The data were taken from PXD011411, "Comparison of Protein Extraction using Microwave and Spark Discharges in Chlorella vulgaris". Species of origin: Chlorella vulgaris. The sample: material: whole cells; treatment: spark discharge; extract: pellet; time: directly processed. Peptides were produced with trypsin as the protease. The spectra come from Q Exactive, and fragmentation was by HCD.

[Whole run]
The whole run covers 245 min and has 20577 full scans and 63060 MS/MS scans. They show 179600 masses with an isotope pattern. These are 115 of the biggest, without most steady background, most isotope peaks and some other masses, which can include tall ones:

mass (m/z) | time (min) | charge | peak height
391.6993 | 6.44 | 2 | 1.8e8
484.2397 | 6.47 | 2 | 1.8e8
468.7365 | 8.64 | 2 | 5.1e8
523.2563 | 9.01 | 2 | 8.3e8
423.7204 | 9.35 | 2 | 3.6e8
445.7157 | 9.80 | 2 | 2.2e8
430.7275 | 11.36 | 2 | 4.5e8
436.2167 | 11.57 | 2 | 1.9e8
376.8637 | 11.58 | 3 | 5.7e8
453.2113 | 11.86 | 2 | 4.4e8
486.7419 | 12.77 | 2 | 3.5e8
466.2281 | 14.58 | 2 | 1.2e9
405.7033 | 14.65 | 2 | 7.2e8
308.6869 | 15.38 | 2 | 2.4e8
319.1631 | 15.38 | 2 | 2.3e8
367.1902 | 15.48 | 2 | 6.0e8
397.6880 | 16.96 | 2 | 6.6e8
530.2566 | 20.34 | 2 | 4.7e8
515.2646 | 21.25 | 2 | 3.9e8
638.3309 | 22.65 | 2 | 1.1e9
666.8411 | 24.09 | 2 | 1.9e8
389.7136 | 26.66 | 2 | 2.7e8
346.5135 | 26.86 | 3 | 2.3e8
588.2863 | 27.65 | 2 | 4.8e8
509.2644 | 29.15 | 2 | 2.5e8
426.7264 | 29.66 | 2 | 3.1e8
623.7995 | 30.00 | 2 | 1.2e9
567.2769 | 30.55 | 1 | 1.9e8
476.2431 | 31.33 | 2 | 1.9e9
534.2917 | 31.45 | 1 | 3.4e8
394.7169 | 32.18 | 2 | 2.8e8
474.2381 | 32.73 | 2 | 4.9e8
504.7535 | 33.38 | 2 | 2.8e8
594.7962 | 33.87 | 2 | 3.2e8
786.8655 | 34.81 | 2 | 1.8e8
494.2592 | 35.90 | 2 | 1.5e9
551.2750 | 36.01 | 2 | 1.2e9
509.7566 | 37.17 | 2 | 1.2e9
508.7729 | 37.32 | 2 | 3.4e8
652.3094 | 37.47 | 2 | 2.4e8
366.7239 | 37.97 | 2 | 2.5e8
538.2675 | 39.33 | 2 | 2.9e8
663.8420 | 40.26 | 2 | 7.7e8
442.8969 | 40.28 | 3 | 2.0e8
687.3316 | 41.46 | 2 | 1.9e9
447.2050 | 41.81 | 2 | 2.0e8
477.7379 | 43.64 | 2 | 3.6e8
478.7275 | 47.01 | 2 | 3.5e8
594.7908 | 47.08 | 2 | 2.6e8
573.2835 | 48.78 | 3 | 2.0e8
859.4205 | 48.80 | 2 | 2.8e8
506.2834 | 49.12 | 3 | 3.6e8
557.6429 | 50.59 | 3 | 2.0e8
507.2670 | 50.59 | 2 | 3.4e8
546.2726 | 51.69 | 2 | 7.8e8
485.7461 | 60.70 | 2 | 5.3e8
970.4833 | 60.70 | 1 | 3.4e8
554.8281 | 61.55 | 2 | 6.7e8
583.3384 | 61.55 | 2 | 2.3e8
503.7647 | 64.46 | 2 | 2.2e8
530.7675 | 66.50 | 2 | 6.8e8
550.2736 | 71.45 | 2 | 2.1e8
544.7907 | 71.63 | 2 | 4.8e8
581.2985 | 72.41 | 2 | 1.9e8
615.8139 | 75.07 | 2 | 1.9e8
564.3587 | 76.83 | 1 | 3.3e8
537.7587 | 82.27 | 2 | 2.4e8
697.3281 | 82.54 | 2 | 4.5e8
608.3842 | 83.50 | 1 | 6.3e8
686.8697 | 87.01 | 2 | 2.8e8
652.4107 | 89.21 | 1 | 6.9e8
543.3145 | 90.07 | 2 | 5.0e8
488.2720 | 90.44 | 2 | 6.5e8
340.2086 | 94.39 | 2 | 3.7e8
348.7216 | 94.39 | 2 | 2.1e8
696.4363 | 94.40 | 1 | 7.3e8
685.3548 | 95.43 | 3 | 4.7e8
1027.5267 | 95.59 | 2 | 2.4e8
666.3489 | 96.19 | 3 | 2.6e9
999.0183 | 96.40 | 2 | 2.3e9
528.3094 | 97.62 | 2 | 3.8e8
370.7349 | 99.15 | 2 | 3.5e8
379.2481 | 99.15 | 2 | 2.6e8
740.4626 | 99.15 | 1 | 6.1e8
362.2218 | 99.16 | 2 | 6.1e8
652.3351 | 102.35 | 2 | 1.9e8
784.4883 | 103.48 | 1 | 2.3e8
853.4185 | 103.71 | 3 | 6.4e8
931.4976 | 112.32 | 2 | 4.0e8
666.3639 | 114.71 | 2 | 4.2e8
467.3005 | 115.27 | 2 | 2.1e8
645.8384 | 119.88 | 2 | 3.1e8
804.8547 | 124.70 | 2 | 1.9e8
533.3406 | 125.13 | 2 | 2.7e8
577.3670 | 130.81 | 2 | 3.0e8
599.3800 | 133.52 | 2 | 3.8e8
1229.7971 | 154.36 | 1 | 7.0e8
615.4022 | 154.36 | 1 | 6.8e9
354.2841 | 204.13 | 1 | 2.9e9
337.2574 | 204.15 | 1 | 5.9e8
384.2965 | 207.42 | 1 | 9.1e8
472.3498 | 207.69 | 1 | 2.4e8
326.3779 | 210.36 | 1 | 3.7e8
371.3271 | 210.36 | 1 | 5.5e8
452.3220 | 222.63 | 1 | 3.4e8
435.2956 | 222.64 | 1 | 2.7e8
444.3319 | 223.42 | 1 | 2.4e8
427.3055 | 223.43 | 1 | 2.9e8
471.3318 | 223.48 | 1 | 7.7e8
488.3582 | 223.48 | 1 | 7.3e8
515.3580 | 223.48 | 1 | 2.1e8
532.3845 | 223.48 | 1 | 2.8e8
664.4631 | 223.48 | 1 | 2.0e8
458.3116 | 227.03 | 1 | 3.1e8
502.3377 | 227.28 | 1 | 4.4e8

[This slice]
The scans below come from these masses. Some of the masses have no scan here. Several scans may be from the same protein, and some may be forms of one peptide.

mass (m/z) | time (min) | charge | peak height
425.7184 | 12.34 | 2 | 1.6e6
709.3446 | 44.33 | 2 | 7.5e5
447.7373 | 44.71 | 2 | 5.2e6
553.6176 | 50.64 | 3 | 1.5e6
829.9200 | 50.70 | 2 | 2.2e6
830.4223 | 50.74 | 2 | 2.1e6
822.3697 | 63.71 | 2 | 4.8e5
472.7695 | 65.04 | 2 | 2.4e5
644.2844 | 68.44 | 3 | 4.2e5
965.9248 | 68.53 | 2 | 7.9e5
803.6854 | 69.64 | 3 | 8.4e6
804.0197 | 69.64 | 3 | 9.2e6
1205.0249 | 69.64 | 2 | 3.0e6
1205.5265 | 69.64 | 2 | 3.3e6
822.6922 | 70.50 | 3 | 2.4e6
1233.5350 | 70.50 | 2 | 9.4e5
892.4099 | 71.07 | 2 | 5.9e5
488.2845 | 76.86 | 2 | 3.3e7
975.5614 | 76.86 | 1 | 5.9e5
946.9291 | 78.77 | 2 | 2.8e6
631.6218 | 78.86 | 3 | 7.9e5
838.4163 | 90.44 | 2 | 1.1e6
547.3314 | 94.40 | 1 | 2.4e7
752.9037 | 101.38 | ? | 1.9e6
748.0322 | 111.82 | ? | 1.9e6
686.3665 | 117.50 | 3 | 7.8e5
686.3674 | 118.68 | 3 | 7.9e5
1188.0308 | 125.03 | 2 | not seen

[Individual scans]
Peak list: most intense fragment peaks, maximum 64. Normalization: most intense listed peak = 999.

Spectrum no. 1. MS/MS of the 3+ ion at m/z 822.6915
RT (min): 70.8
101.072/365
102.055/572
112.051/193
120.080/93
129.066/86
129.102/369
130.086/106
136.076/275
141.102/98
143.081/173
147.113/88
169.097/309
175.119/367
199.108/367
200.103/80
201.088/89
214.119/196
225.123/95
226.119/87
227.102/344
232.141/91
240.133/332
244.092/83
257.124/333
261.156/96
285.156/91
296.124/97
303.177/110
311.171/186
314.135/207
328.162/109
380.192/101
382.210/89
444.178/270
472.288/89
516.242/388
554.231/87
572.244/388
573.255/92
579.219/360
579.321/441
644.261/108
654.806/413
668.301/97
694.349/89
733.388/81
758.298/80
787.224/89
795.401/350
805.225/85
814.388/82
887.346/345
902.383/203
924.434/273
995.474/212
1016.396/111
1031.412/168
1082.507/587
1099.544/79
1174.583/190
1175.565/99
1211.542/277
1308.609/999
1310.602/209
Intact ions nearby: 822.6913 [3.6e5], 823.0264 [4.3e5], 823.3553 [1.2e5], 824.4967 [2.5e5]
Assignment: (+57.02)-AQANSDNEEAAPESAETDYLAGR
P(correct): 0.85
Other candidates: something else, probability 0.15
Source protein: a variant or close relative of Limiting CO2-inducible protein B/C beta carbonyic anhydrase domain-containing protein (D9Q98_008922, A0A9D4YT60)
Peak identities: y1 at 175.119 | y2 at 232.141 | y3 at 303.177 | y5 at 579.321 | y6 at 694.349 | y7 at 795.401 | y8 at 924.434 | y9 at 995.474 | y10 at 1082.507 | y11 at 1211.542 | y12 at 1308.609 | y12^2 at 654.806 | b1 at 129.066 | b2 at 257.124 | b3 at 328.162 | b6 at 644.261 | b7 at 758.298 | b8 at 887.346 | b9 at 1016.396 | a1 at 101.072 | internal AP-CO at 141.102 | internal AA at 143.081 | internal AP at 169.097 | internal PE-CO at 199.108 | internal QA at 200.103 | internal EA at 201.088 | internal PE at 227.102 | internal AAP at 240.133 | internal NE at 244.092 | internal PES-H2O at 296.124 | internal PES at 314.135 | imm E at 102.055 | imm Y at 136.076

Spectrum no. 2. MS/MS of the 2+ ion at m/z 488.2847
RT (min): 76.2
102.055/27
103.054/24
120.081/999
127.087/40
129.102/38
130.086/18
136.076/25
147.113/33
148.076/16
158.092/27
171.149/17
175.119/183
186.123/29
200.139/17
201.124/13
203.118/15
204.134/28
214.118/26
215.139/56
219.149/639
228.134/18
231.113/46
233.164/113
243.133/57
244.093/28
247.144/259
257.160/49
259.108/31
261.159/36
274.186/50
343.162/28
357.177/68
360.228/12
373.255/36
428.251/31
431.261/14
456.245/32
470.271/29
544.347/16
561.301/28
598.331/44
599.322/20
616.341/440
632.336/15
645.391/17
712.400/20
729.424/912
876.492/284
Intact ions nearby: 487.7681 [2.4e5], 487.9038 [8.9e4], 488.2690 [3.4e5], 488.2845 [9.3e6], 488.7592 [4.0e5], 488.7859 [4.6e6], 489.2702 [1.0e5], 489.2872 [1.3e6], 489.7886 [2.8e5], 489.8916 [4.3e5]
Assignment: VFLENVVR
P(correct): 0.90
Source protein: Histone H4 (D9Q98_003754, A0A9D4YSM8)
Peak identities: y1 at 175.119 | y2 at 274.186 | y3 at 373.255 | y5 at 616.341 | y6 at 729.424 | y7 at 876.492 | b2 at 247.144 | b3 at 360.228 | y1-NH3 at 158.092 | y2-NH3 at 257.160 | y4-NH3 at 470.271 | y5-H2O at 598.331 | y6-NH3 at 712.400 | a2 at 219.149 | internal NV-CO at 186.123 | internal NV at 214.118 | internal LE-CO at 215.139 | internal FL-CO at 233.164 | internal LE at 243.133 | internal EN at 244.093 | internal FL at 261.159 | internal ENV at 343.162 | internal LEN at 357.177 | internal LENV at 456.245 | imm E at 102.055 | imm F at 120.081

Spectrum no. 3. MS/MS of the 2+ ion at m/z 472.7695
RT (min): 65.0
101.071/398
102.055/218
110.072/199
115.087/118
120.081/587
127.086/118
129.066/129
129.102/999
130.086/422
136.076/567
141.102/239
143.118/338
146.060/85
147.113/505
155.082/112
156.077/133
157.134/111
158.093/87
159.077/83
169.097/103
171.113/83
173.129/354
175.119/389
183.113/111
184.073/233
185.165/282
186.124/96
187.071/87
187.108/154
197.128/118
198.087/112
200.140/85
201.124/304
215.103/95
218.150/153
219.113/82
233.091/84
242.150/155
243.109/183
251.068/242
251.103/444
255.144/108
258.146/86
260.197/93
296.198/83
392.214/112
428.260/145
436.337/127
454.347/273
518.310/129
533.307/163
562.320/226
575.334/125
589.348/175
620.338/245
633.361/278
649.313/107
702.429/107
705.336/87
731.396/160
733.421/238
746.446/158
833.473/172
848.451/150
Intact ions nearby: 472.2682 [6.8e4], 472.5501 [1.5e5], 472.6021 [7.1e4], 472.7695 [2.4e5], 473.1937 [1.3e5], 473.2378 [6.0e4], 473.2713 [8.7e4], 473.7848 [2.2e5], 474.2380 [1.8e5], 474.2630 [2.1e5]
Assignment: (+57.02)-ANLAVFPR
P(correct): 0.75
Other candidates: something else, probability 0.25
Source protein: 60S ribosomal protein L13 (D9Q98_004223, A0A9D4TRH0), if the peptide is right
Peak identities: y1 at 175.119 | y4 at 518.310 | y5 at 589.348 | y6 at 702.429 | b1 at 129.066 | b2 at 243.109 | y1-NH3 at 158.093 | y2-NH3 at 255.144 | a1 at 101.071 | imm F at 120.081

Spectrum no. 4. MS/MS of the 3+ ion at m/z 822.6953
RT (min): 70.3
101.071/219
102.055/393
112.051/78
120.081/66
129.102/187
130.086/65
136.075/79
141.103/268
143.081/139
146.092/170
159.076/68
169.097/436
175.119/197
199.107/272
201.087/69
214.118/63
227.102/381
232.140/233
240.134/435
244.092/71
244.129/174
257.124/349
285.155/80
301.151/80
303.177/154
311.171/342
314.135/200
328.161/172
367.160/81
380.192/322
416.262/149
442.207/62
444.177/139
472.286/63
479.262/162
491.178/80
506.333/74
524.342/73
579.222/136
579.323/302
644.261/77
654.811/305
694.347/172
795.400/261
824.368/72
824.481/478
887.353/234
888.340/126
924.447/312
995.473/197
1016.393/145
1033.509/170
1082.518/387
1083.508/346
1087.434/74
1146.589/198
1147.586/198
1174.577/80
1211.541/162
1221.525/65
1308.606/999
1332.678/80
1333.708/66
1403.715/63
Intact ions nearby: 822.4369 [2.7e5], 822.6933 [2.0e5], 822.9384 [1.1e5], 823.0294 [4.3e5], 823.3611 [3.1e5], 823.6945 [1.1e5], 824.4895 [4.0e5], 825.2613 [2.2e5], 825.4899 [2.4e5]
Same precursor as scan 1. Shared peaks include that scan's y6, y7, y8, y9, y10, y11, y12 and y12^2.
Assignment: (+57.02)-AQANSDNEEAAPESAETDYLAGR
P(correct): 0.70
Other candidates: something else, probability 0.30
Source protein: a variant or close relative of Limiting CO2-inducible protein B/C beta carbonyic anhydrase domain-containing protein (D9Q98_008922, A0A9D4YT60), if the peptide is right
Peak identities: y1 at 175.119 | y2 at 232.140 | y3 at 303.177 | y4 at 416.262 | y5 at 579.323 | y6 at 694.347 | y7 at 795.400 | y8 at 924.447 | y9 at 995.473 | y10 at 1082.518 | y11 at 1211.541 | y12 at 1308.606 | y12^2 at 654.811 | b2 at 257.124 | b3 at 328.161 | b4 at 442.207 | b6 at 644.261 | b8 at 887.353 | b9 at 1016.393 | b10 at 1087.434 | a1 at 101.071 | internal AP-CO at 141.103 | internal AA at 143.081 | internal SA at 159.076 | internal AP at 169.097 | internal PE-CO at 199.107 | internal EA at 201.087 | internal PE at 227.102 | internal AAP at 240.134 | internal NE at 244.092 | internal PES at 314.135 | imm E at 102.055 | imm Y at 136.075

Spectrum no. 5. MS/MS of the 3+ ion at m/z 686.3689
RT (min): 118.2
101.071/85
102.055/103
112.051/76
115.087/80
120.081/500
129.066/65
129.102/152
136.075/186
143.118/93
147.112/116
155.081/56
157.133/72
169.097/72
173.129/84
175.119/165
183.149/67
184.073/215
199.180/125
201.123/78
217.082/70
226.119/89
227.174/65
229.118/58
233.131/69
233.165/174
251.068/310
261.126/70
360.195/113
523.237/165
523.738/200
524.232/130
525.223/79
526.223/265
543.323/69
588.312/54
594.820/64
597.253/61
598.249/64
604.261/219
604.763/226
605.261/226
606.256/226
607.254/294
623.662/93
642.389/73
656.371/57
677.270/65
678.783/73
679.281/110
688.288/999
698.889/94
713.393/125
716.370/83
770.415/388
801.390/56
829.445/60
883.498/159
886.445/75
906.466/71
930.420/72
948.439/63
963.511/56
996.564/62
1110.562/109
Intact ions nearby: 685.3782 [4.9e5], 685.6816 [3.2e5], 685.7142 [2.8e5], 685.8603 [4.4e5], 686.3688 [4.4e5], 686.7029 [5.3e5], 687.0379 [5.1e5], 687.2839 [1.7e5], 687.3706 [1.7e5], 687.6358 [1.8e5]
Assignment: M(+15.99)IVVESDGTIIIGGPEAIAR
P(correct): 0.99
Source protein: Limiting CO2-inducible protein B/C beta carbonyic anhydrase domain-containing protein (D9Q98_008922, A0A9D4YT60)
Peak identities: y1 at 175.119 | y6 at 656.371 | y7 at 713.393 | y8 at 770.415 | y9 at 883.498 | b2 at 261.126 | b3 at 360.195 | b5 at 588.312 | b9 at 948.439 | b9-H2O at 930.420 | a2 at 233.131 | imm E at 102.055

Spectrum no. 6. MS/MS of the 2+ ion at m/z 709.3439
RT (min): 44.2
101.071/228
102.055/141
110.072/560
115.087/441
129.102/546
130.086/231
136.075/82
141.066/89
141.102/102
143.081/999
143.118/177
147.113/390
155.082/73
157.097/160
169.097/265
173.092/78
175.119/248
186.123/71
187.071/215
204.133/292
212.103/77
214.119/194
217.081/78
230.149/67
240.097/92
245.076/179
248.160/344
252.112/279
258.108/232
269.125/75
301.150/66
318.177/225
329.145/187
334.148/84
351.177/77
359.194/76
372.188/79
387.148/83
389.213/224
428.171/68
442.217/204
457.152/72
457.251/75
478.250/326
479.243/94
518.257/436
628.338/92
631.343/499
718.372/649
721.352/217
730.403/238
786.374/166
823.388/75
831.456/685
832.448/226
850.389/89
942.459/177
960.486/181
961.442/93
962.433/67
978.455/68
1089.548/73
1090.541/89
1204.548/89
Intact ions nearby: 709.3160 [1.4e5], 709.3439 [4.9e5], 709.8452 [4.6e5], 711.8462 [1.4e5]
Assignment: AAADEETVIEANGK
P(correct): 0.99
Source protein: Limiting CO2-inducible protein B/C beta carbonyic anhydrase domain-containing protein (D9Q98_008922, A0A9D4YT60)
Peak identities: y1 at 147.113 | y2 at 204.133 | y3 at 318.177 | y4 at 389.213 | y5 at 518.257 | y6 at 631.343 | y7 at 730.403 | y8 at 831.456 | y9 at 960.486 | y10 at 1089.548 | b2 at 143.081 | b3 at 214.119 | b4 at 329.145 | y1-H2O at 129.102 | y1-NH3 at 130.086 | y3-NH3 at 301.150 | y4-NH3 at 372.188 | a2 at 115.087 | a3 at 186.123 | internal AD at 187.071 | internal DE-CO at 217.081 | internal DE at 245.076 | internal AAD at 258.108 | internal AADE at 387.148 | imm E at 102.055

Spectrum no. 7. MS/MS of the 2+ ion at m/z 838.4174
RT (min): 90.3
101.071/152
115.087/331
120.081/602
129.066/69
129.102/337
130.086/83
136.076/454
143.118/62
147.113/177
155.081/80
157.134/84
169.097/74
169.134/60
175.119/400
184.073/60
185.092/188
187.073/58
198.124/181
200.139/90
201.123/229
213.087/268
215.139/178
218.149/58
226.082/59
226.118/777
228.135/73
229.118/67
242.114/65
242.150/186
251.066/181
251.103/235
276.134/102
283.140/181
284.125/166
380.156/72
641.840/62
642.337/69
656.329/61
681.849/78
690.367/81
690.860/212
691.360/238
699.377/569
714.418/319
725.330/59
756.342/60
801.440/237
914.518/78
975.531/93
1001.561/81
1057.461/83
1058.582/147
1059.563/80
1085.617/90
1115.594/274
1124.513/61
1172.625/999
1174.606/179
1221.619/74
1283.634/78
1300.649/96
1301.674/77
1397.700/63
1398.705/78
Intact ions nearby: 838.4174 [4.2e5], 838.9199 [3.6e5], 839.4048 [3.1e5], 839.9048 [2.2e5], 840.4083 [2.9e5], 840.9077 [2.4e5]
Assignment: DYPQGGGSLSPITIDR
P(correct): 0.99
Source protein: VPS10 domain-containing protein (D9Q98_001418, A0A9D4U1U2)
Peak identities: y1 at 175.119 | y6 at 714.418 | y7 at 801.440 | y8 at 914.518 | y9 at 1001.561 | y10 at 1058.582 | y11 at 1115.594 | y12 at 1172.625 | y14^2 at 699.377 | y13-NH3 at 1283.634 | y13-H2O^2 at 641.840 | y13-NH3^2 at 642.337 | y14-H2O^2 at 690.367 | y14-NH3^2 at 690.860 | a2 at 251.103 | internal PQG at 283.140 | imm Q at 101.071 | imm Y at 136.076 | y14-NH3^2+i at 691.360

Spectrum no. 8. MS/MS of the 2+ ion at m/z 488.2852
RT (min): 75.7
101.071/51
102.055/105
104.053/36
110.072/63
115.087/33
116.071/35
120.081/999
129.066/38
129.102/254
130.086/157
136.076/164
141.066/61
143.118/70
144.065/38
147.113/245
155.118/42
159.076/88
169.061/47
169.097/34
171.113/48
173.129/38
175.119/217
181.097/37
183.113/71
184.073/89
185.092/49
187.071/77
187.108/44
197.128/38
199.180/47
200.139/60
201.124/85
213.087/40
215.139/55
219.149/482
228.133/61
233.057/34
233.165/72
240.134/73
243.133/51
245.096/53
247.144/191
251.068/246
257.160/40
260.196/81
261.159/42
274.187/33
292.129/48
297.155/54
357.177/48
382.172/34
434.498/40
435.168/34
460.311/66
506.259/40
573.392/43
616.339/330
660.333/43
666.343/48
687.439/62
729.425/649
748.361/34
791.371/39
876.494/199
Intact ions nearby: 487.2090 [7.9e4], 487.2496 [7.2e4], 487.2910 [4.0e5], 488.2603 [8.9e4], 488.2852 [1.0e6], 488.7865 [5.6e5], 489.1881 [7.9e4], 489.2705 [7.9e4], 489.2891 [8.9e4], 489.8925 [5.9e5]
The same precursor as scan 2. Shared peaks include scan 2's b2, y1, y2, y5, y6 and y7.
Assignment: VFLENVVR
P(correct): 0.80
Other candidates: something else, probability 0.20
Source protein: Histone H4 (D9Q98_003754, A0A9D4YSM8), if the peptide is right
Peak identities: y1 at 175.119 | y2 at 274.187 | y5 at 616.339 | y6 at 729.425 | y7 at 876.494 | b2 at 247.144 | y2-NH3 at 257.160 | a2 at 219.149 | internal LE-CO at 215.139 | internal FL-CO at 233.165 | internal LE at 243.133 | internal FL at 261.159 | internal LEN at 357.177 | imm E at 102.055 | imm F at 120.081

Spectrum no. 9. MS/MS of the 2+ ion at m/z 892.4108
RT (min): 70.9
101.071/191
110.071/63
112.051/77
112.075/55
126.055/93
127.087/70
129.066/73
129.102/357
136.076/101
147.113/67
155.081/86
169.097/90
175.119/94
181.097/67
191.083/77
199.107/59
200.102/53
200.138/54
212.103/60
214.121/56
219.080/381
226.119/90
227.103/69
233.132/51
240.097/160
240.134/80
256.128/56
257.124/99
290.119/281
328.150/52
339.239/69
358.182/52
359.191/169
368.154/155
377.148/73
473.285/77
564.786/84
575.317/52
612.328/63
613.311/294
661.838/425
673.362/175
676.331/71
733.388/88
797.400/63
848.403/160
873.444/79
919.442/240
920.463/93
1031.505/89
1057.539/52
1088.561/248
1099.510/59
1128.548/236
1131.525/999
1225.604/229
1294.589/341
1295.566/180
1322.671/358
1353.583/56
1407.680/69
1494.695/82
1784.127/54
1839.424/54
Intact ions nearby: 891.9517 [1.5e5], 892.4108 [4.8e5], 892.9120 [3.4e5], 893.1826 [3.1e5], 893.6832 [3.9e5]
Assignment: M(+15.99)AASLYPDAASDEGTLR
P(correct): 0.99
Source protein: CRAL-TRIO domain-containing protein (D9Q98_003834, A0A9D4TQV6)
Peak identities: y1 at 175.119 | y5 at 575.317 | y8 at 848.403 | y9 at 919.442 | y11 at 1131.525 | y12 at 1294.589 | y13 at 1407.680 | y14 at 1494.695 | b2 at 219.080 | b3 at 290.119 | b4 at 377.148 | b2-CH4SO at 155.081 | b3-CH4SO at 226.119 | a2 at 191.083 | imm Y at 136.076

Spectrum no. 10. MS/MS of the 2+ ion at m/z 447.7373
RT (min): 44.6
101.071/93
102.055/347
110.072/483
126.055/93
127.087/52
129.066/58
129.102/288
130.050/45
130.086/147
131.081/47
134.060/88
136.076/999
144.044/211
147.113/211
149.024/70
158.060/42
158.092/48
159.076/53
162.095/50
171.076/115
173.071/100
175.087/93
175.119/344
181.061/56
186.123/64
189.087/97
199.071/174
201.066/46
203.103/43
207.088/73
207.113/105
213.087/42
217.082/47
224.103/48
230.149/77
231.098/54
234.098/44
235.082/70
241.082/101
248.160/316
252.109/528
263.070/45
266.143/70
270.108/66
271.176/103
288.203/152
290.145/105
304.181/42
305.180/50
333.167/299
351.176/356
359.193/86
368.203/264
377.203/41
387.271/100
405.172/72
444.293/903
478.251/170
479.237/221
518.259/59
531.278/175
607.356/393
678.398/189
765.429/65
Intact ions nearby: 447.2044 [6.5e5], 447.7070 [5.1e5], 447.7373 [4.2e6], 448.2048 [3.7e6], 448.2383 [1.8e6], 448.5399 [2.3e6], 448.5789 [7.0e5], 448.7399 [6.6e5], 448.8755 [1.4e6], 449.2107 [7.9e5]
Assignment: ESAYGVLR
P(correct): 0.99
Source protein: 60S ribosomal protein L13 (D9Q98_004223, A0A9D4TRH0)
Peak identities: y1 at 175.119 | y2 at 288.203 | y3 at 387.271 | y4 at 444.293 | y5 at 607.356 | y5^2 at 304.181 | y6 at 678.398 | y7 at 765.429 | b2 at 217.082 | y1-NH3 at 158.092 | y2-NH3 at 271.176 | b2-H2O at 199.071 | b3-H2O at 270.108 | a1 at 102.055 | a2 at 189.087 | internal SA-CO at 131.081 | internal SA at 159.076 | imm Y at 136.076

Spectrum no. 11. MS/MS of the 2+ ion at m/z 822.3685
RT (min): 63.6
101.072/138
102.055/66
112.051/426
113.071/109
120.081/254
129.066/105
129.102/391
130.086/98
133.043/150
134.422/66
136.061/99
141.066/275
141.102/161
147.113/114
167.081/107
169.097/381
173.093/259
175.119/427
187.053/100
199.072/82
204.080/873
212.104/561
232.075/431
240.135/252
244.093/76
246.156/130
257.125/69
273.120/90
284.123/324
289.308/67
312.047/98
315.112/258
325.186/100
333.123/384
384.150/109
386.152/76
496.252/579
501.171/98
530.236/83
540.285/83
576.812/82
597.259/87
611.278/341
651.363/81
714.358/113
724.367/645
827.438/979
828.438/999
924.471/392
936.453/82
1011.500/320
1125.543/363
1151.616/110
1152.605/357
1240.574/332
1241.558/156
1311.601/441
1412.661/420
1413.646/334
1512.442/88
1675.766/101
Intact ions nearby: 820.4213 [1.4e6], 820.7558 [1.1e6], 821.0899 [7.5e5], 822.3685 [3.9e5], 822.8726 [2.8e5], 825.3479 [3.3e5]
Assignment: C(+57.02)ATADNSTVIDSSFR
P(correct): 0.99
Source protein: a variant or close relative of Limiting CO2-inducible protein B/C beta carbonyic anhydrase domain-containing protein (D9Q98_008922, A0A9D4YT60)
Peak identities: y1 at 175.119 | y4 at 496.252 | y5 at 611.278 | y6 at 724.367 | y8 at 924.471 | y9 at 1011.500 | y10 at 1125.543 | y11 at 1240.574 | y12 at 1311.601 | y13 at 1412.661 | b2 at 232.075 | b3 at 333.123 | b3-H2O at 315.112 | b4-H2O at 386.152 | b5-H2O at 501.171 | a1 at 133.043 | a2 at 204.080 | internal AT at 173.093 | imm F at 120.081

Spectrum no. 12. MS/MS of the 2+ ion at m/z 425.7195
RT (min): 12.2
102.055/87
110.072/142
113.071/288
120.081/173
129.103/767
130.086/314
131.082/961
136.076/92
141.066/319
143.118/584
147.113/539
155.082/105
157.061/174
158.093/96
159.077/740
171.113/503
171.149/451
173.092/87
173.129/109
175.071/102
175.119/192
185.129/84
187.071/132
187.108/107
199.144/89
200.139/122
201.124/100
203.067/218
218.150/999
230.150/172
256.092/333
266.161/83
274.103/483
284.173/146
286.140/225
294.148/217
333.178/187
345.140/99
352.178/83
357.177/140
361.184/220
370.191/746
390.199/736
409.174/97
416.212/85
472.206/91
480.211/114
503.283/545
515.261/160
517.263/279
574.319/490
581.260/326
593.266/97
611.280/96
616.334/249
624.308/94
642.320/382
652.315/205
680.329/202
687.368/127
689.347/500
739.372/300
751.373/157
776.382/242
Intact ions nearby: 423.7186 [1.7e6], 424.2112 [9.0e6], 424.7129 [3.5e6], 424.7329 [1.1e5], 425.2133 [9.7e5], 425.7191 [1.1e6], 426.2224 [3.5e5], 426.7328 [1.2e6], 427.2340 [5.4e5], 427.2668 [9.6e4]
Assignment: VAVTADM(+15.99)K
P(correct): 0.99
Source protein: 60S ribosomal protein L13 (D9Q98_004223, A0A9D4TRH0)
Peak identities: y1 at 147.113 | y2 at 294.148 | y3 at 409.174 | y4 at 480.211 | y5 at 581.260 | y6 at 680.329 | b2 at 171.113 | y1-H2O at 129.103 | y1-NH3 at 130.086 | y2-CH4SO at 230.150 | y4-CH4SO at 416.212 | y5-CH4SO at 517.263 | y6-CH4SO at 616.334 | y7-CH4SO at 687.368 | a2 at 143.118

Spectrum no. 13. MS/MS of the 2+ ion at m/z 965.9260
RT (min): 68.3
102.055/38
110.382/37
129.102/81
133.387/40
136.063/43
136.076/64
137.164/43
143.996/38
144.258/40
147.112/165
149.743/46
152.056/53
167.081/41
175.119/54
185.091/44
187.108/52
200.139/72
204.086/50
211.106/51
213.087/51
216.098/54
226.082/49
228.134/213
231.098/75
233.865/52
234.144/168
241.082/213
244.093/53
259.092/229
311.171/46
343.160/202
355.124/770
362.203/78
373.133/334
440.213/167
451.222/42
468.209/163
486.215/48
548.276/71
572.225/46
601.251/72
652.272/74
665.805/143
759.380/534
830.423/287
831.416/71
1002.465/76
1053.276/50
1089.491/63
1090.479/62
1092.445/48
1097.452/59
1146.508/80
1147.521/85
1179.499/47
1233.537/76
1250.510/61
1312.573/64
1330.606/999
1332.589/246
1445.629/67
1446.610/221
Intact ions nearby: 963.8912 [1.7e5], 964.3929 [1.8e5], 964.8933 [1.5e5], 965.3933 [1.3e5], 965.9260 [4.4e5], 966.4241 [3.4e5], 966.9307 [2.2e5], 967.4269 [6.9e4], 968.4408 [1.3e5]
Assignment: EENLDPSGSGDAPNWQSK
P(correct): 0.99
Source protein: a variant or close relative of Limiting CO2-inducible protein B/C beta carbonyic anhydrase domain-containing protein (D9Q98_008922, A0A9D4YT60)
Peak identities: y1 at 147.112 | y2 at 234.144 | y3 at 362.203 | y4 at 548.276 | y6 at 759.380 | y7 at 830.423 | y9 at 1002.465 | y10 at 1089.491 | y11 at 1146.508 | y12 at 1233.537 | y13 at 1330.606 | y13^2 at 665.805 | y14 at 1445.629 | b2 at 259.092 | b3 at 373.133 | b4 at 486.215 | b5 at 601.251 | y1-H2O at 129.102 | y13-H2O at 1312.573 | b2-H2O at 241.082 | b3-H2O at 355.124 | b4-H2O at 468.209 | a1 at 102.055 | a2 at 231.098 | internal PS-H2O at 167.081 | internal PS at 185.091 | internal NL-CO at 200.139 | internal DP at 213.087 | internal QS at 216.098 | internal EN-H2O at 226.082 | internal NL at 228.134 | internal EN at 244.093 | internal NLD at 343.160 | internal NLDP at 440.213 | y11+i at 1147.521

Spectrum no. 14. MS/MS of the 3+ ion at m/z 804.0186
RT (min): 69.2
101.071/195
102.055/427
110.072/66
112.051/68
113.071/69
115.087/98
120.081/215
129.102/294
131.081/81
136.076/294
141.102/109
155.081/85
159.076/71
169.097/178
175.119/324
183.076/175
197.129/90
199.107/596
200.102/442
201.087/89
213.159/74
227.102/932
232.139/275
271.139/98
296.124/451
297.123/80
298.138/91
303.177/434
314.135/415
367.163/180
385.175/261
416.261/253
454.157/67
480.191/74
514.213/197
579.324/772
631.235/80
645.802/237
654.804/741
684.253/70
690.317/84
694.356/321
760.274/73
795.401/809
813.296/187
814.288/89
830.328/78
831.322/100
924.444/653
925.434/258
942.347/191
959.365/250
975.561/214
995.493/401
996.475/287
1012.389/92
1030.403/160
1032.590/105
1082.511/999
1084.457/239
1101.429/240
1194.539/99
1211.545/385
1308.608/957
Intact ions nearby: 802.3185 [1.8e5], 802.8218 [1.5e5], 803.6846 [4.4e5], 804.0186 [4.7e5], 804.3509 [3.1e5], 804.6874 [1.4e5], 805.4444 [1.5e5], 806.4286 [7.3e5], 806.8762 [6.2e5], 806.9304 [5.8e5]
Assignment: AQANSDNEEAAPESAETDYLAGR isolated at M+1
P(correct): 0.99
Source protein: a variant or close relative of Limiting CO2-inducible protein B/C beta carbonyic anhydrase domain-containing protein (D9Q98_008922, A0A9D4YT60)
Peak identities: y1 at 175.119 | y2 at 232.139 | y3 at 303.177 | y4 at 416.261 | y5 at 579.324 | y6 at 694.356 | y7 at 795.401 | y8 at 924.444 | y9 at 995.493 | y10 at 1082.511 | y11 at 1211.545 | y12 at 1308.608 | y12^2 at 654.804 | y13^2 at 690.317 | b2 at 200.102 | b3 at 271.139 | b8 at 830.328 | b9 at 959.365 | b10 at 1030.403 | b11 at 1101.429 | y11-NH3 at 1194.539 | y12-H2O^2 at 645.802 | b2-NH3 at 183.076 | b7-NH3 at 684.253 | b8-NH3 at 813.296 | b9-NH3 at 942.347 | b10-H2O at 1012.389 | internal SA-CO at 131.081 | internal AP-CO at 141.102 | internal SA at 159.076 | internal AP at 169.097 | internal PE-CO at 199.107 | internal EA at 201.087 | internal PE at 227.102 | internal PES-H2O at 296.124 | internal APE at 298.138 | internal PES at 314.135 | internal PESAE at 514.213 | imm Q at 101.071 | imm E at 102.055 | imm Y at 136.076

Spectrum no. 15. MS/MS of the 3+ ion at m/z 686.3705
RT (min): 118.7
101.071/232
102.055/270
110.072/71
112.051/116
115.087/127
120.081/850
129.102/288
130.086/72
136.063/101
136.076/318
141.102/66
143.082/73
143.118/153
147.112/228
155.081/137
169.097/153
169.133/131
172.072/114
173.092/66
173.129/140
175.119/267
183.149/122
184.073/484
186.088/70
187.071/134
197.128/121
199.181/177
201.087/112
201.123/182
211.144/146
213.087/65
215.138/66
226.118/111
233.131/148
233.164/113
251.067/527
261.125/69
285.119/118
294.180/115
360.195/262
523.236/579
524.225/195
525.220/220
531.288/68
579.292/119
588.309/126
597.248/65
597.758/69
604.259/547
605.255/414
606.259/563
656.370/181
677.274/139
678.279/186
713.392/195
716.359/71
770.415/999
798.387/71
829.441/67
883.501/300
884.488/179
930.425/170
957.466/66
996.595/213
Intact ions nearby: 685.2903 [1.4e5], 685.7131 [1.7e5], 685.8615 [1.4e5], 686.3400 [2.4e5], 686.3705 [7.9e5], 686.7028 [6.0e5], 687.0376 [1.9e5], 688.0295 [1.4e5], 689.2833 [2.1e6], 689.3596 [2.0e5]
The same precursor as scan 5. Recurring here: scan 5's b2, b3, b5, y1, y6, y7, y8 and y9.
Assignment: M(+15.99)IVVESDGTIIIGGPEAIAR
P(correct): 0.90
Source protein: Limiting CO2-inducible protein B/C beta carbonyic anhydrase domain-containing protein (D9Q98_008922, A0A9D4YT60)
Peak identities: y1 at 175.119 | y6 at 656.370 | y7 at 713.392 | y8 at 770.415 | y9 at 883.501 | y10 at 996.595 | b2 at 261.125 | b3 at 360.195 | b5 at 588.309 | b2-CH4SO at 197.128 | b9-H2O at 930.425 | a2 at 233.131 | imm E at 102.055

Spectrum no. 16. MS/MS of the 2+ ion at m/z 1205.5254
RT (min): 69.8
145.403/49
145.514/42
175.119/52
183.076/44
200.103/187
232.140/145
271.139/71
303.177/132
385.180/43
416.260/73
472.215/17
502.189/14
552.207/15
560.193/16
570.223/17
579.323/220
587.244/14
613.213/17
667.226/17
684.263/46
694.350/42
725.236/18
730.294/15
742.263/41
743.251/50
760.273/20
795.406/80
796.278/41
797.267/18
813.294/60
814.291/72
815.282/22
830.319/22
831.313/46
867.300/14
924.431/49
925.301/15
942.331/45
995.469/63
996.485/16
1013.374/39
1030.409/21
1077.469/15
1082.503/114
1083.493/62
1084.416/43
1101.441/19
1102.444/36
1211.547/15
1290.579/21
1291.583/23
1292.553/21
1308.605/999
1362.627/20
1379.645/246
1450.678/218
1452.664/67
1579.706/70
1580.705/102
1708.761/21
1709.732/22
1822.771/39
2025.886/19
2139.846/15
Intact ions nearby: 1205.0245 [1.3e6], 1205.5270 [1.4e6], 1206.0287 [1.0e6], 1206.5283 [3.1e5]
Assignment: AQANSDNEEAAPESAETDYLAGR isolated at M+1
P(correct): 0.99
Source protein: a variant or close relative of Limiting CO2-inducible protein B/C beta carbonyic anhydrase domain-containing protein (D9Q98_008922, A0A9D4YT60)
Peak identities: y1 at 175.119 | y2 at 232.140 | y3 at 303.177 | y4 at 416.260 | y5 at 579.323 | y6 at 694.350 | y7 at 795.406 | y8 at 924.431 | y9 at 995.469 | y10 at 1082.503 | y11 at 1211.547 | y12 at 1308.605 | y13 at 1379.645 | y14 at 1450.678 | y15 at 1579.706 | y16 at 1708.761 | b2 at 200.103 | b3 at 271.139 | b4 at 385.180 | b5 at 472.215 | b6 at 587.244 | b8 at 830.319 | b10 at 1030.409 | b11 at 1101.441 | y12-H2O at 1290.579 | y12-NH3 at 1291.583 | y13-NH3 at 1362.627 | b2-NH3 at 183.076 | b6-NH3 at 570.223 | b7-NH3 at 684.263 | b8-NH3 at 813.294 | b9-NH3 at 942.331 | b10-NH3 at 1013.374 | b11-NH3 at 1084.416 | b8-NH3+i at 814.291 | b11+i at 1102.444 | y15+i at 1580.705

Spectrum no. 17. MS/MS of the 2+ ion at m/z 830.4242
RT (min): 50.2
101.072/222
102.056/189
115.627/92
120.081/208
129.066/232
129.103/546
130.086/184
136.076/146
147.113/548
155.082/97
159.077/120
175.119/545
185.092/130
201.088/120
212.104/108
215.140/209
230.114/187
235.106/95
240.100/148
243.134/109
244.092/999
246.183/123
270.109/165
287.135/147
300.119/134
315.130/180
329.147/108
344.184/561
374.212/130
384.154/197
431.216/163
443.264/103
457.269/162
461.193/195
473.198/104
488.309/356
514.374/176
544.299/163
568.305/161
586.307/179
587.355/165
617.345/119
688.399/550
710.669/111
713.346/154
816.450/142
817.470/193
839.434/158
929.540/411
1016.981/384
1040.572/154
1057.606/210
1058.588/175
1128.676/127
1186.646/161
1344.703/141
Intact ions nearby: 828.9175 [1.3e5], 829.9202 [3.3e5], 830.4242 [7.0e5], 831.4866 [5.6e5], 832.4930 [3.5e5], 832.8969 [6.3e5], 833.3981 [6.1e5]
Assignment: AGDASAEQLQTAQQLK isolated at M+1
P(correct): 0.99
Source protein: 60S ribosomal protein L13 (D9Q98_004223, A0A9D4TRH0)
Peak identities: y1 at 147.113 | y5 at 587.355 | y6 at 688.399 | y7 at 816.450 | y8 at 929.540 | y9 at 1057.606 | y10 at 1186.646 | y12 at 1344.703 | b2 at 129.066 | b3 at 244.092 | b4 at 315.130 | b6 at 473.198 | y1-H2O at 129.103 | y1-NH3 at 130.086 | y9-NH3 at 1040.572 | b5-H2O at 384.154 | a2 at 101.072 | a4 at 287.135 | internal ASA-H2O at 212.104 | internal ASA at 230.114 | internal AEQ at 329.147 | imm E at 102.056

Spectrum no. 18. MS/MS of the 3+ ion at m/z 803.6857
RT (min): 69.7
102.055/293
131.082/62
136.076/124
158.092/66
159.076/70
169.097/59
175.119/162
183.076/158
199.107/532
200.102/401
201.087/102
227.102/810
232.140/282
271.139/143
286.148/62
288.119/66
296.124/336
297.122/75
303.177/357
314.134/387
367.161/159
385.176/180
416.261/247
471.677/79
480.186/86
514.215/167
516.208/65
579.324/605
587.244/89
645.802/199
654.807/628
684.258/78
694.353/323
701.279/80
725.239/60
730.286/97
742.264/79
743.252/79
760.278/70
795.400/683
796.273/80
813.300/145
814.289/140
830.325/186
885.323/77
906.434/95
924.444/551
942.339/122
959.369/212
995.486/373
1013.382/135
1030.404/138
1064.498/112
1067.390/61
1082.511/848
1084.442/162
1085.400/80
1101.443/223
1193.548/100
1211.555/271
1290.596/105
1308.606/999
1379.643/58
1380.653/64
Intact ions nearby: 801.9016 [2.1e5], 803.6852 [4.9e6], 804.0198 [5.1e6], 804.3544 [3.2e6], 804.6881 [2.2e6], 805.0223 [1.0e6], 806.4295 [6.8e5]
Relative to scan 1, this peptide measures about 57.02 Da lighter. Recurring here: scan 1's y6, y7, y8, y9, y10, y11, y12 and y12^2. Shifted by that mass: that scan's b2 to 200.102, b3 to 271.139, b6 to 587.244, b7 to 701.279, b8 to 830.325.
Assignment: AQANSDNEEAAPESAETDYLAGR
P(correct): 0.99
Source protein: a variant or close relative of Limiting CO2-inducible protein B/C beta carbonyic anhydrase domain-containing protein (D9Q98_008922, A0A9D4YT60)
Peak identities: y1 at 175.119 | y2 at 232.140 | y3 at 303.177 | y4 at 416.261 | y5 at 579.324 | y6 at 694.353 | y7 at 795.400 | y8 at 924.444 | y9 at 995.486 | y10 at 1082.511 | y11 at 1211.555 | y12 at 1308.606 | y12^2 at 654.807 | y13 at 1379.643 | b2 at 200.102 | b3 at 271.139 | b6 at 587.244 | b7 at 701.279 | b8 at 830.325 | b9 at 959.369 | b10 at 1030.404 | b11 at 1101.443 | y1-NH3 at 158.092 | y3-NH3 at 286.148 | y8-H2O at 906.434 | y10-H2O at 1064.498 | y11-H2O at 1193.548 | y12-H2O at 1290.596 | y12-H2O^2 at 645.802 | b2-NH3 at 183.076 | b7-NH3 at 684.258 | b8-NH3 at 813.300 | b9-NH3 at 942.339 | b10-NH3 at 1013.382 | internal SA-CO at 131.082 | internal SA at 159.076 | internal AP at 169.097 | internal PE-CO at 199.107 | internal EA at 201.087 | internal PE at 227.102 | internal ESA at 288.119 | internal PES-H2O at 296.124 | internal PES at 314.134 | internal PESAE at 514.215 | imm E at 102.055 | imm Y at 136.076 | y13+i at 1380.653

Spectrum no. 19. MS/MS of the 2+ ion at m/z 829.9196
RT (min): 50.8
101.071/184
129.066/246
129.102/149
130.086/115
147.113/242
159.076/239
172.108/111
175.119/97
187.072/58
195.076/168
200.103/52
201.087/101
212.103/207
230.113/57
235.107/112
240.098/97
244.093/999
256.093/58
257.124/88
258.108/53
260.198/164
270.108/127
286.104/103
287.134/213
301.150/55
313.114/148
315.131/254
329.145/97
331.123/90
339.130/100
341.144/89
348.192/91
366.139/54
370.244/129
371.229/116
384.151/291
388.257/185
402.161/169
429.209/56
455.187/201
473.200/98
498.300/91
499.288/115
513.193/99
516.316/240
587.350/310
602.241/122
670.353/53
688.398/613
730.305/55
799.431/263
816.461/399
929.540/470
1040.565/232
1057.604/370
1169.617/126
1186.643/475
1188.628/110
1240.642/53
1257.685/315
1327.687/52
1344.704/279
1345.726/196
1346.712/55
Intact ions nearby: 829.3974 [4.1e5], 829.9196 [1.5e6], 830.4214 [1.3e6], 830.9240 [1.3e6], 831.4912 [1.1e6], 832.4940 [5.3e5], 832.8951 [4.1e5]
Assignment: AGDASAEQLQTAQQLK
P(correct): 0.99
Source protein: 60S ribosomal protein L13 (D9Q98_004223, A0A9D4TRH0)
Peak identities: y1 at 147.113 | y2 at 260.198 | y3 at 388.257 | y4 at 516.316 | y5 at 587.350 | y6 at 688.398 | y7 at 816.461 | y8 at 929.540 | y9 at 1057.604 | y10 at 1186.643 | y11 at 1257.685 | y12 at 1344.704 | b2 at 129.066 | b3 at 244.093 | b4 at 315.131 | b5 at 402.161 | b6 at 473.200 | b7 at 602.241 | b8 at 730.305 | y1-H2O at 129.102 | y1-NH3 at 130.086 | y3-H2O at 370.244 | y3-NH3 at 371.229 | y4-H2O at 498.300 | y4-NH3 at 499.288 | y7-NH3 at 799.431 | y9-NH3 at 1040.565 | y10-NH3 at 1169.617 | y11-NH3 at 1240.642 | y12-NH3 at 1327.687 | b5-H2O at 384.151 | b6-H2O at 455.187 | a2 at 101.071 | a4 at 287.134 | internal AS at 159.076 | internal AQ-CO at 172.108 | internal DA at 187.072 | internal AQ at 200.103 | internal AE at 201.087 | internal QT-H2O at 212.103 | internal QT at 230.113 | internal EQ-H2O at 240.098 | internal QQ at 257.124 | internal EQ at 258.108 | internal QTA at 301.150 | internal AEQ at 329.145 | internal GDAS at 331.123 | internal QTAQ at 429.209

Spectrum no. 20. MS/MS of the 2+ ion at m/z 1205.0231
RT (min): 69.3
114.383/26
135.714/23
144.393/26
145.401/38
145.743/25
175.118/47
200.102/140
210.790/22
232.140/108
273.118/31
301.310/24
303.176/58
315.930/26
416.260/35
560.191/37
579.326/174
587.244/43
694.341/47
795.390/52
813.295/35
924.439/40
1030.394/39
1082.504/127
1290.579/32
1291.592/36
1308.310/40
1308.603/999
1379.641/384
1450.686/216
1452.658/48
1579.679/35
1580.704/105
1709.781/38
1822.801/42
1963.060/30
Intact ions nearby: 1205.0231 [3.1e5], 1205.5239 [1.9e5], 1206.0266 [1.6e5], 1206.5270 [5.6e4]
Same neutral mass as scan 18, at another charge and at about the same time. Shared peaks include that scan's y4, y5, y6, y7, y8, y10, y12 and y13.
Assignment: AQANSDNEEAAPESAETDYLAGR
P(correct): 0.99
Source protein: a variant or close relative of Limiting CO2-inducible protein B/C beta carbonyic anhydrase domain-containing protein (D9Q98_008922, A0A9D4YT60)
Peak identities: y1 at 175.118 | y2 at 232.140 | y3 at 303.176 | y4 at 416.260 | y5 at 579.326 | y6 at 694.341 | y7 at 795.390 | y8 at 924.439 | y10 at 1082.504 | y12 at 1308.603 | y13 at 1379.641 | y14 at 1450.686 | y17 at 1822.801 | b2 at 200.102 | b6 at 587.244 | b10 at 1030.394 | y12-H2O at 1290.579 | y12-NH3 at 1291.592 | b8-NH3 at 813.295 | internal ANS at 273.118

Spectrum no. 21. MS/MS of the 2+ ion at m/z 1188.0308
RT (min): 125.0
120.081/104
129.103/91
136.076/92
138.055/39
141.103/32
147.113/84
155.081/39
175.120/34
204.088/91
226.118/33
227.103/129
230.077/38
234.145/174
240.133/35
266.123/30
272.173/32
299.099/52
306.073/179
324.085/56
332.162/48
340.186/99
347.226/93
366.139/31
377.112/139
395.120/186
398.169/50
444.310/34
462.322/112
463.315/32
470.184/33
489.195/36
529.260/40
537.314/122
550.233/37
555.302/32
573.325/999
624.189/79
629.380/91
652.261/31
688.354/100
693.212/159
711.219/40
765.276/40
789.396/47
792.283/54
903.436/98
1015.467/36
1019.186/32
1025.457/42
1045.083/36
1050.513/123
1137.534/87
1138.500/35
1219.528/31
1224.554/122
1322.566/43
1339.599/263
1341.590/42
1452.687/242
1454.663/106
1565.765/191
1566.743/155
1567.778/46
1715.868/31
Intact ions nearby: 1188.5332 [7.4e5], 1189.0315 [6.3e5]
Assignment: C(+47.98)ATADNSVIIDSSFNTDPELSK
P(correct): 0.85
Other candidates: something else, probability 0.15
Source protein: a variant or close relative of Limiting CO2-inducible protein B/C beta carbonyic anhydrase domain-containing protein (D9Q98_008922, A0A9D4YT60)
Peak identities: y1 at 147.113 | y2 at 234.145 | y3 at 347.226 | y5 at 573.325 | y6 at 688.354 | y7 at 789.396 | y8 at 903.436 | y9 at 1050.513 | y10 at 1137.534 | y11 at 1224.554 | y12 at 1339.599 | y13 at 1452.687 | y14 at 1565.765 | b3 at 324.085 | b4 at 395.120 | b6 at 624.189 | b7 at 711.219 | y1-H2O at 129.103 | y12-NH3 at 1322.566 | b3-H2O at 306.073 | b4-H2O at 377.112 | b7-H2O at 693.212 | b8-H2O at 792.283 | internal PE at 227.103 | internal DN at 230.077 | internal PEL at 340.186 | imm F at 120.081

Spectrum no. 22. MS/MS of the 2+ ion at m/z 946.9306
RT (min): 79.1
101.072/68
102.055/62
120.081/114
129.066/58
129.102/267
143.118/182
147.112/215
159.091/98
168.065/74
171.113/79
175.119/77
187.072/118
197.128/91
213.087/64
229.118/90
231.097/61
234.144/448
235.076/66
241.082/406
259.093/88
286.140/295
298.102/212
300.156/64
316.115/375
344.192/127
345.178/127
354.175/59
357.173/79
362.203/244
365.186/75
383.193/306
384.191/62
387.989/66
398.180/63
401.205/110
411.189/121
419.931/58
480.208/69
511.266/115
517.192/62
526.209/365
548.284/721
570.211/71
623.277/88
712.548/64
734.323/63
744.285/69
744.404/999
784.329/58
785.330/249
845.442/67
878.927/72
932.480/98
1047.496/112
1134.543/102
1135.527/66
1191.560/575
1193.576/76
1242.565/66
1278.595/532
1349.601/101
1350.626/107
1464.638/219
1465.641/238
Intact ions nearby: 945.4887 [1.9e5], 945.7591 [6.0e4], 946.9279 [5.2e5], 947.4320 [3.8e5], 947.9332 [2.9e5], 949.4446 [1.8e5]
Assignment: EEGLDASGSN(+0.98)STPVWQSK
P(correct): 0.98
Source protein: a variant or close relative of Limiting CO2-inducible protein B/C beta carbonyic anhydrase domain-containing protein (D9Q98_008922, A0A9D4YT60)
Peak identities: y1 at 147.112 | y2 at 234.144 | y3 at 362.203 | y4 at 548.284 | y6 at 744.404 | y7 at 845.442 | y8 at 932.480 | y9 at 1047.496 | y10 at 1134.543 | y11 at 1191.560 | y12 at 1278.595 | b2 at 259.093 | b3 at 316.115 | y1-H2O at 129.102 | y3-H2O at 344.192 | y3-NH3 at 345.178 | b2-H2O at 241.082 | b3-H2O at 298.102 | b4-H2O at 411.189 | b5-H2O at 526.209 | a1 at 102.055 | a2 at 231.097 | internal GL-CO at 143.118 | internal GL at 171.113 | internal EG at 187.072 | internal PV at 197.128 | internal LD at 229.118 | internal GLD at 286.140 | internal EGL at 300.156 | internal PVWQ at 511.266 | imm Q at 101.072 | imm W at 159.091

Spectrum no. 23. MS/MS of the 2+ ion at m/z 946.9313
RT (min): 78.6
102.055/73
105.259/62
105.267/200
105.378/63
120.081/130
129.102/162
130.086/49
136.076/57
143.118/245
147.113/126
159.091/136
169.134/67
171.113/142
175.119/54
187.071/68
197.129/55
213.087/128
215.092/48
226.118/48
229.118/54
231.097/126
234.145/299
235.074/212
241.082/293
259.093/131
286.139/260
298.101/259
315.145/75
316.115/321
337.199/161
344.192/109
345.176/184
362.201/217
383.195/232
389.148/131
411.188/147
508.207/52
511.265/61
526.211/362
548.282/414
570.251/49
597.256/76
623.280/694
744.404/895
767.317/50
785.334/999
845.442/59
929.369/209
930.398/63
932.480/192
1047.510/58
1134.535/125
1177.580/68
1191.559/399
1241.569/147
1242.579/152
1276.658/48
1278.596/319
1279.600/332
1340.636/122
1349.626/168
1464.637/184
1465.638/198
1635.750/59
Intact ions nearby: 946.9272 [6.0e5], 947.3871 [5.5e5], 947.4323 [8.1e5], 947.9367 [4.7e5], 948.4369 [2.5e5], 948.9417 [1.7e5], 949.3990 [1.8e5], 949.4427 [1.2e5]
Same precursor as scan 22. Shared peaks include that scan's y4, y6, y7, y8, y9, y10, y11 and y12.
Assignment: EEGLDASGSN(+0.98)STPVWQSK
P(correct): 0.99
Source protein: a variant or close relative of Limiting CO2-inducible protein B/C beta carbonyic anhydrase domain-containing protein (D9Q98_008922, A0A9D4YT60)
Peak identities: y1 at 147.113 | y2 at 234.145 | y3 at 362.201 | y4 at 548.282 | y6 at 744.404 | y7 at 845.442 | y8 at 932.480 | y9 at 1047.510 | y10 at 1134.535 | y11 at 1191.559 | y12 at 1278.596 | y13 at 1349.626 | y14 at 1464.637 | b2 at 259.093 | b3 at 316.115 | y1-H2O at 129.102 | y1-NH3 at 130.086 | y3-H2O at 344.192 | y3-NH3 at 345.176 | b2-H2O at 241.082 | b3-H2O at 298.101 | b4-H2O at 411.188 | b5-H2O at 526.211 | b6-H2O at 597.256 | a1 at 102.055 | a2 at 231.097 | internal GL-CO at 143.118 | internal PV-CO at 169.134 | internal GL at 171.113 | internal EG at 187.071 | internal PV at 197.129 | internal LD at 229.118 | internal GLD at 286.139 | internal WQ at 315.145 | internal PVWQ at 511.265 | imm W at 159.091 | y12+i at 1279.600 | y14+i at 1465.638

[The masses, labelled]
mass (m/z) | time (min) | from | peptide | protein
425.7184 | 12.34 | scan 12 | VAVTADM(+15.99)K | 60S ribosomal protein L13 (A0A9D4TRH0)
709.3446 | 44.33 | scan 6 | AAADEETVIEANGK | Limiting CO2-inducible protein B/C beta carbonyic anhydrase domain-containing protein (A0A9D4YT60)
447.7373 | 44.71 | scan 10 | ESAYGVLR | 60S ribosomal protein L13 (A0A9D4TRH0)
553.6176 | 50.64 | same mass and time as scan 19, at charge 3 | AGDASAEQLQTAQQLK | 60S ribosomal protein L13 (A0A9D4TRH0)
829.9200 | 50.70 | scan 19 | AGDASAEQLQTAQQLK | 60S ribosomal protein L13 (A0A9D4TRH0)
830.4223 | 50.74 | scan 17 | AGDASAEQLQTAQQLK isolated at M+1 | 60S ribosomal protein L13 (A0A9D4TRH0)
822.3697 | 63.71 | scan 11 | C(+57.02)ATADNSTVIDSSFR | a variant or close relative of Limiting CO2-inducible protein B/C beta carbonyic anhydrase domain-containing protein (A0A9D4YT60)
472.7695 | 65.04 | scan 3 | (+57.02)-ANLAVFPR (uncertain) | 60S ribosomal protein L13 (A0A9D4TRH0), if the peptide is right
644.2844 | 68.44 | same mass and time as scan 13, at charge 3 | EENLDPSGSGDAPNWQSK | a variant or close relative of Limiting CO2-inducible protein B/C beta carbonyic anhydrase domain-containing protein (A0A9D4YT60)
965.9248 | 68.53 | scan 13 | EENLDPSGSGDAPNWQSK | a variant or close relative of Limiting CO2-inducible protein B/C beta carbonyic anhydrase domain-containing protein (A0A9D4YT60)
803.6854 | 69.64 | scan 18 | AQANSDNEEAAPESAETDYLAGR | a variant or close relative of Limiting CO2-inducible protein B/C beta carbonyic anhydrase domain-containing protein (A0A9D4YT60)
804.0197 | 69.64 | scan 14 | AQANSDNEEAAPESAETDYLAGR isolated at M+1 | a variant or close relative of Limiting CO2-inducible protein B/C beta carbonyic anhydrase domain-containing protein (A0A9D4YT60)
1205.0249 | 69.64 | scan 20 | AQANSDNEEAAPESAETDYLAGR | a variant or close relative of Limiting CO2-inducible protein B/C beta carbonyic anhydrase domain-containing protein (A0A9D4YT60)
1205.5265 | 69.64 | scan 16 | AQANSDNEEAAPESAETDYLAGR isolated at M+1 | a variant or close relative of Limiting CO2-inducible protein B/C beta carbonyic anhydrase domain-containing protein (A0A9D4YT60)
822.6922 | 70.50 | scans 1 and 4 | (+57.02)-AQANSDNEEAAPESAETDYLAGR | a variant or close relative of Limiting CO2-inducible protein B/C beta carbonyic anhydrase domain-containing protein (A0A9D4YT60)
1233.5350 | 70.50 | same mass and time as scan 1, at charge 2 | (+57.02)-AQANSDNEEAAPESAETDYLAGR | a variant or close relative of Limiting CO2-inducible protein B/C beta carbonyic anhydrase domain-containing protein (A0A9D4YT60)
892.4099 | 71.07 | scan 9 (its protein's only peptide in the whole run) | M(+15.99)AASLYPDAASDEGTLR | CRAL-TRIO domain-containing protein (A0A9D4TQV6) (rests on one peptide)
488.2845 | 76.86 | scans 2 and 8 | VFLENVVR | Histone H4 (A0A9D4YSM8)
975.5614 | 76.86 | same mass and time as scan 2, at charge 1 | VFLENVVR | Histone H4 (A0A9D4YSM8)
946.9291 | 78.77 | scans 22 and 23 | EEGLDASGSN(+0.98)STPVWQSK | a variant or close relative of Limiting CO2-inducible protein B/C beta carbonyic anhydrase domain-containing protein (A0A9D4YT60)
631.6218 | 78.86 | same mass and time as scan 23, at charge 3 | EEGLDASGSN(+0.98)STPVWQSK | a variant or close relative of Limiting CO2-inducible protein B/C beta carbonyic anhydrase domain-containing protein (A0A9D4YT60)
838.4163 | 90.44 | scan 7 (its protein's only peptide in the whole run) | DYPQGGGSLSPITIDR | VPS10 domain-containing protein (A0A9D4U1U2) (rests on one peptide)
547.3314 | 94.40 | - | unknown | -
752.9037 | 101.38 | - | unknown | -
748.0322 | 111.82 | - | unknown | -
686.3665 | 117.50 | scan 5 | M(+15.99)IVVESDGTIIIGGPEAIAR | Limiting CO2-inducible protein B/C beta carbonyic anhydrase domain-containing protein (A0A9D4YT60)
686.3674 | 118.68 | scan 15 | M(+15.99)IVVESDGTIIIGGPEAIAR | Limiting CO2-inducible protein B/C beta carbonyic anhydrase domain-containing protein (A0A9D4YT60)
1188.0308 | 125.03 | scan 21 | C(+47.98)ATADNSVIIDSSFNTDPELSK | a variant or close relative of Limiting CO2-inducible protein B/C beta carbonyic anhydrase domain-containing protein (A0A9D4YT60)

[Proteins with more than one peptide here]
- Scans 1, 5, 6, 11, 13, 14, 15, 16, 18, 20, 21, 22 and 23: 7 peptides of Limiting CO2-inducible protein B/C beta carbonyic anhydrase domain-containing protein (D9Q98_008922, A0A9D4YT60) or of its close relatives. Scan 4 may belong here too.
- Scans 10, 12, 17 and 19: 3 peptides of 60S ribosomal protein L13 (D9Q98_004223, A0A9D4TRH0). These scans cover residues 134-149, 165-172 and 174-181 of its 207 residues. Scan 3 may belong here too.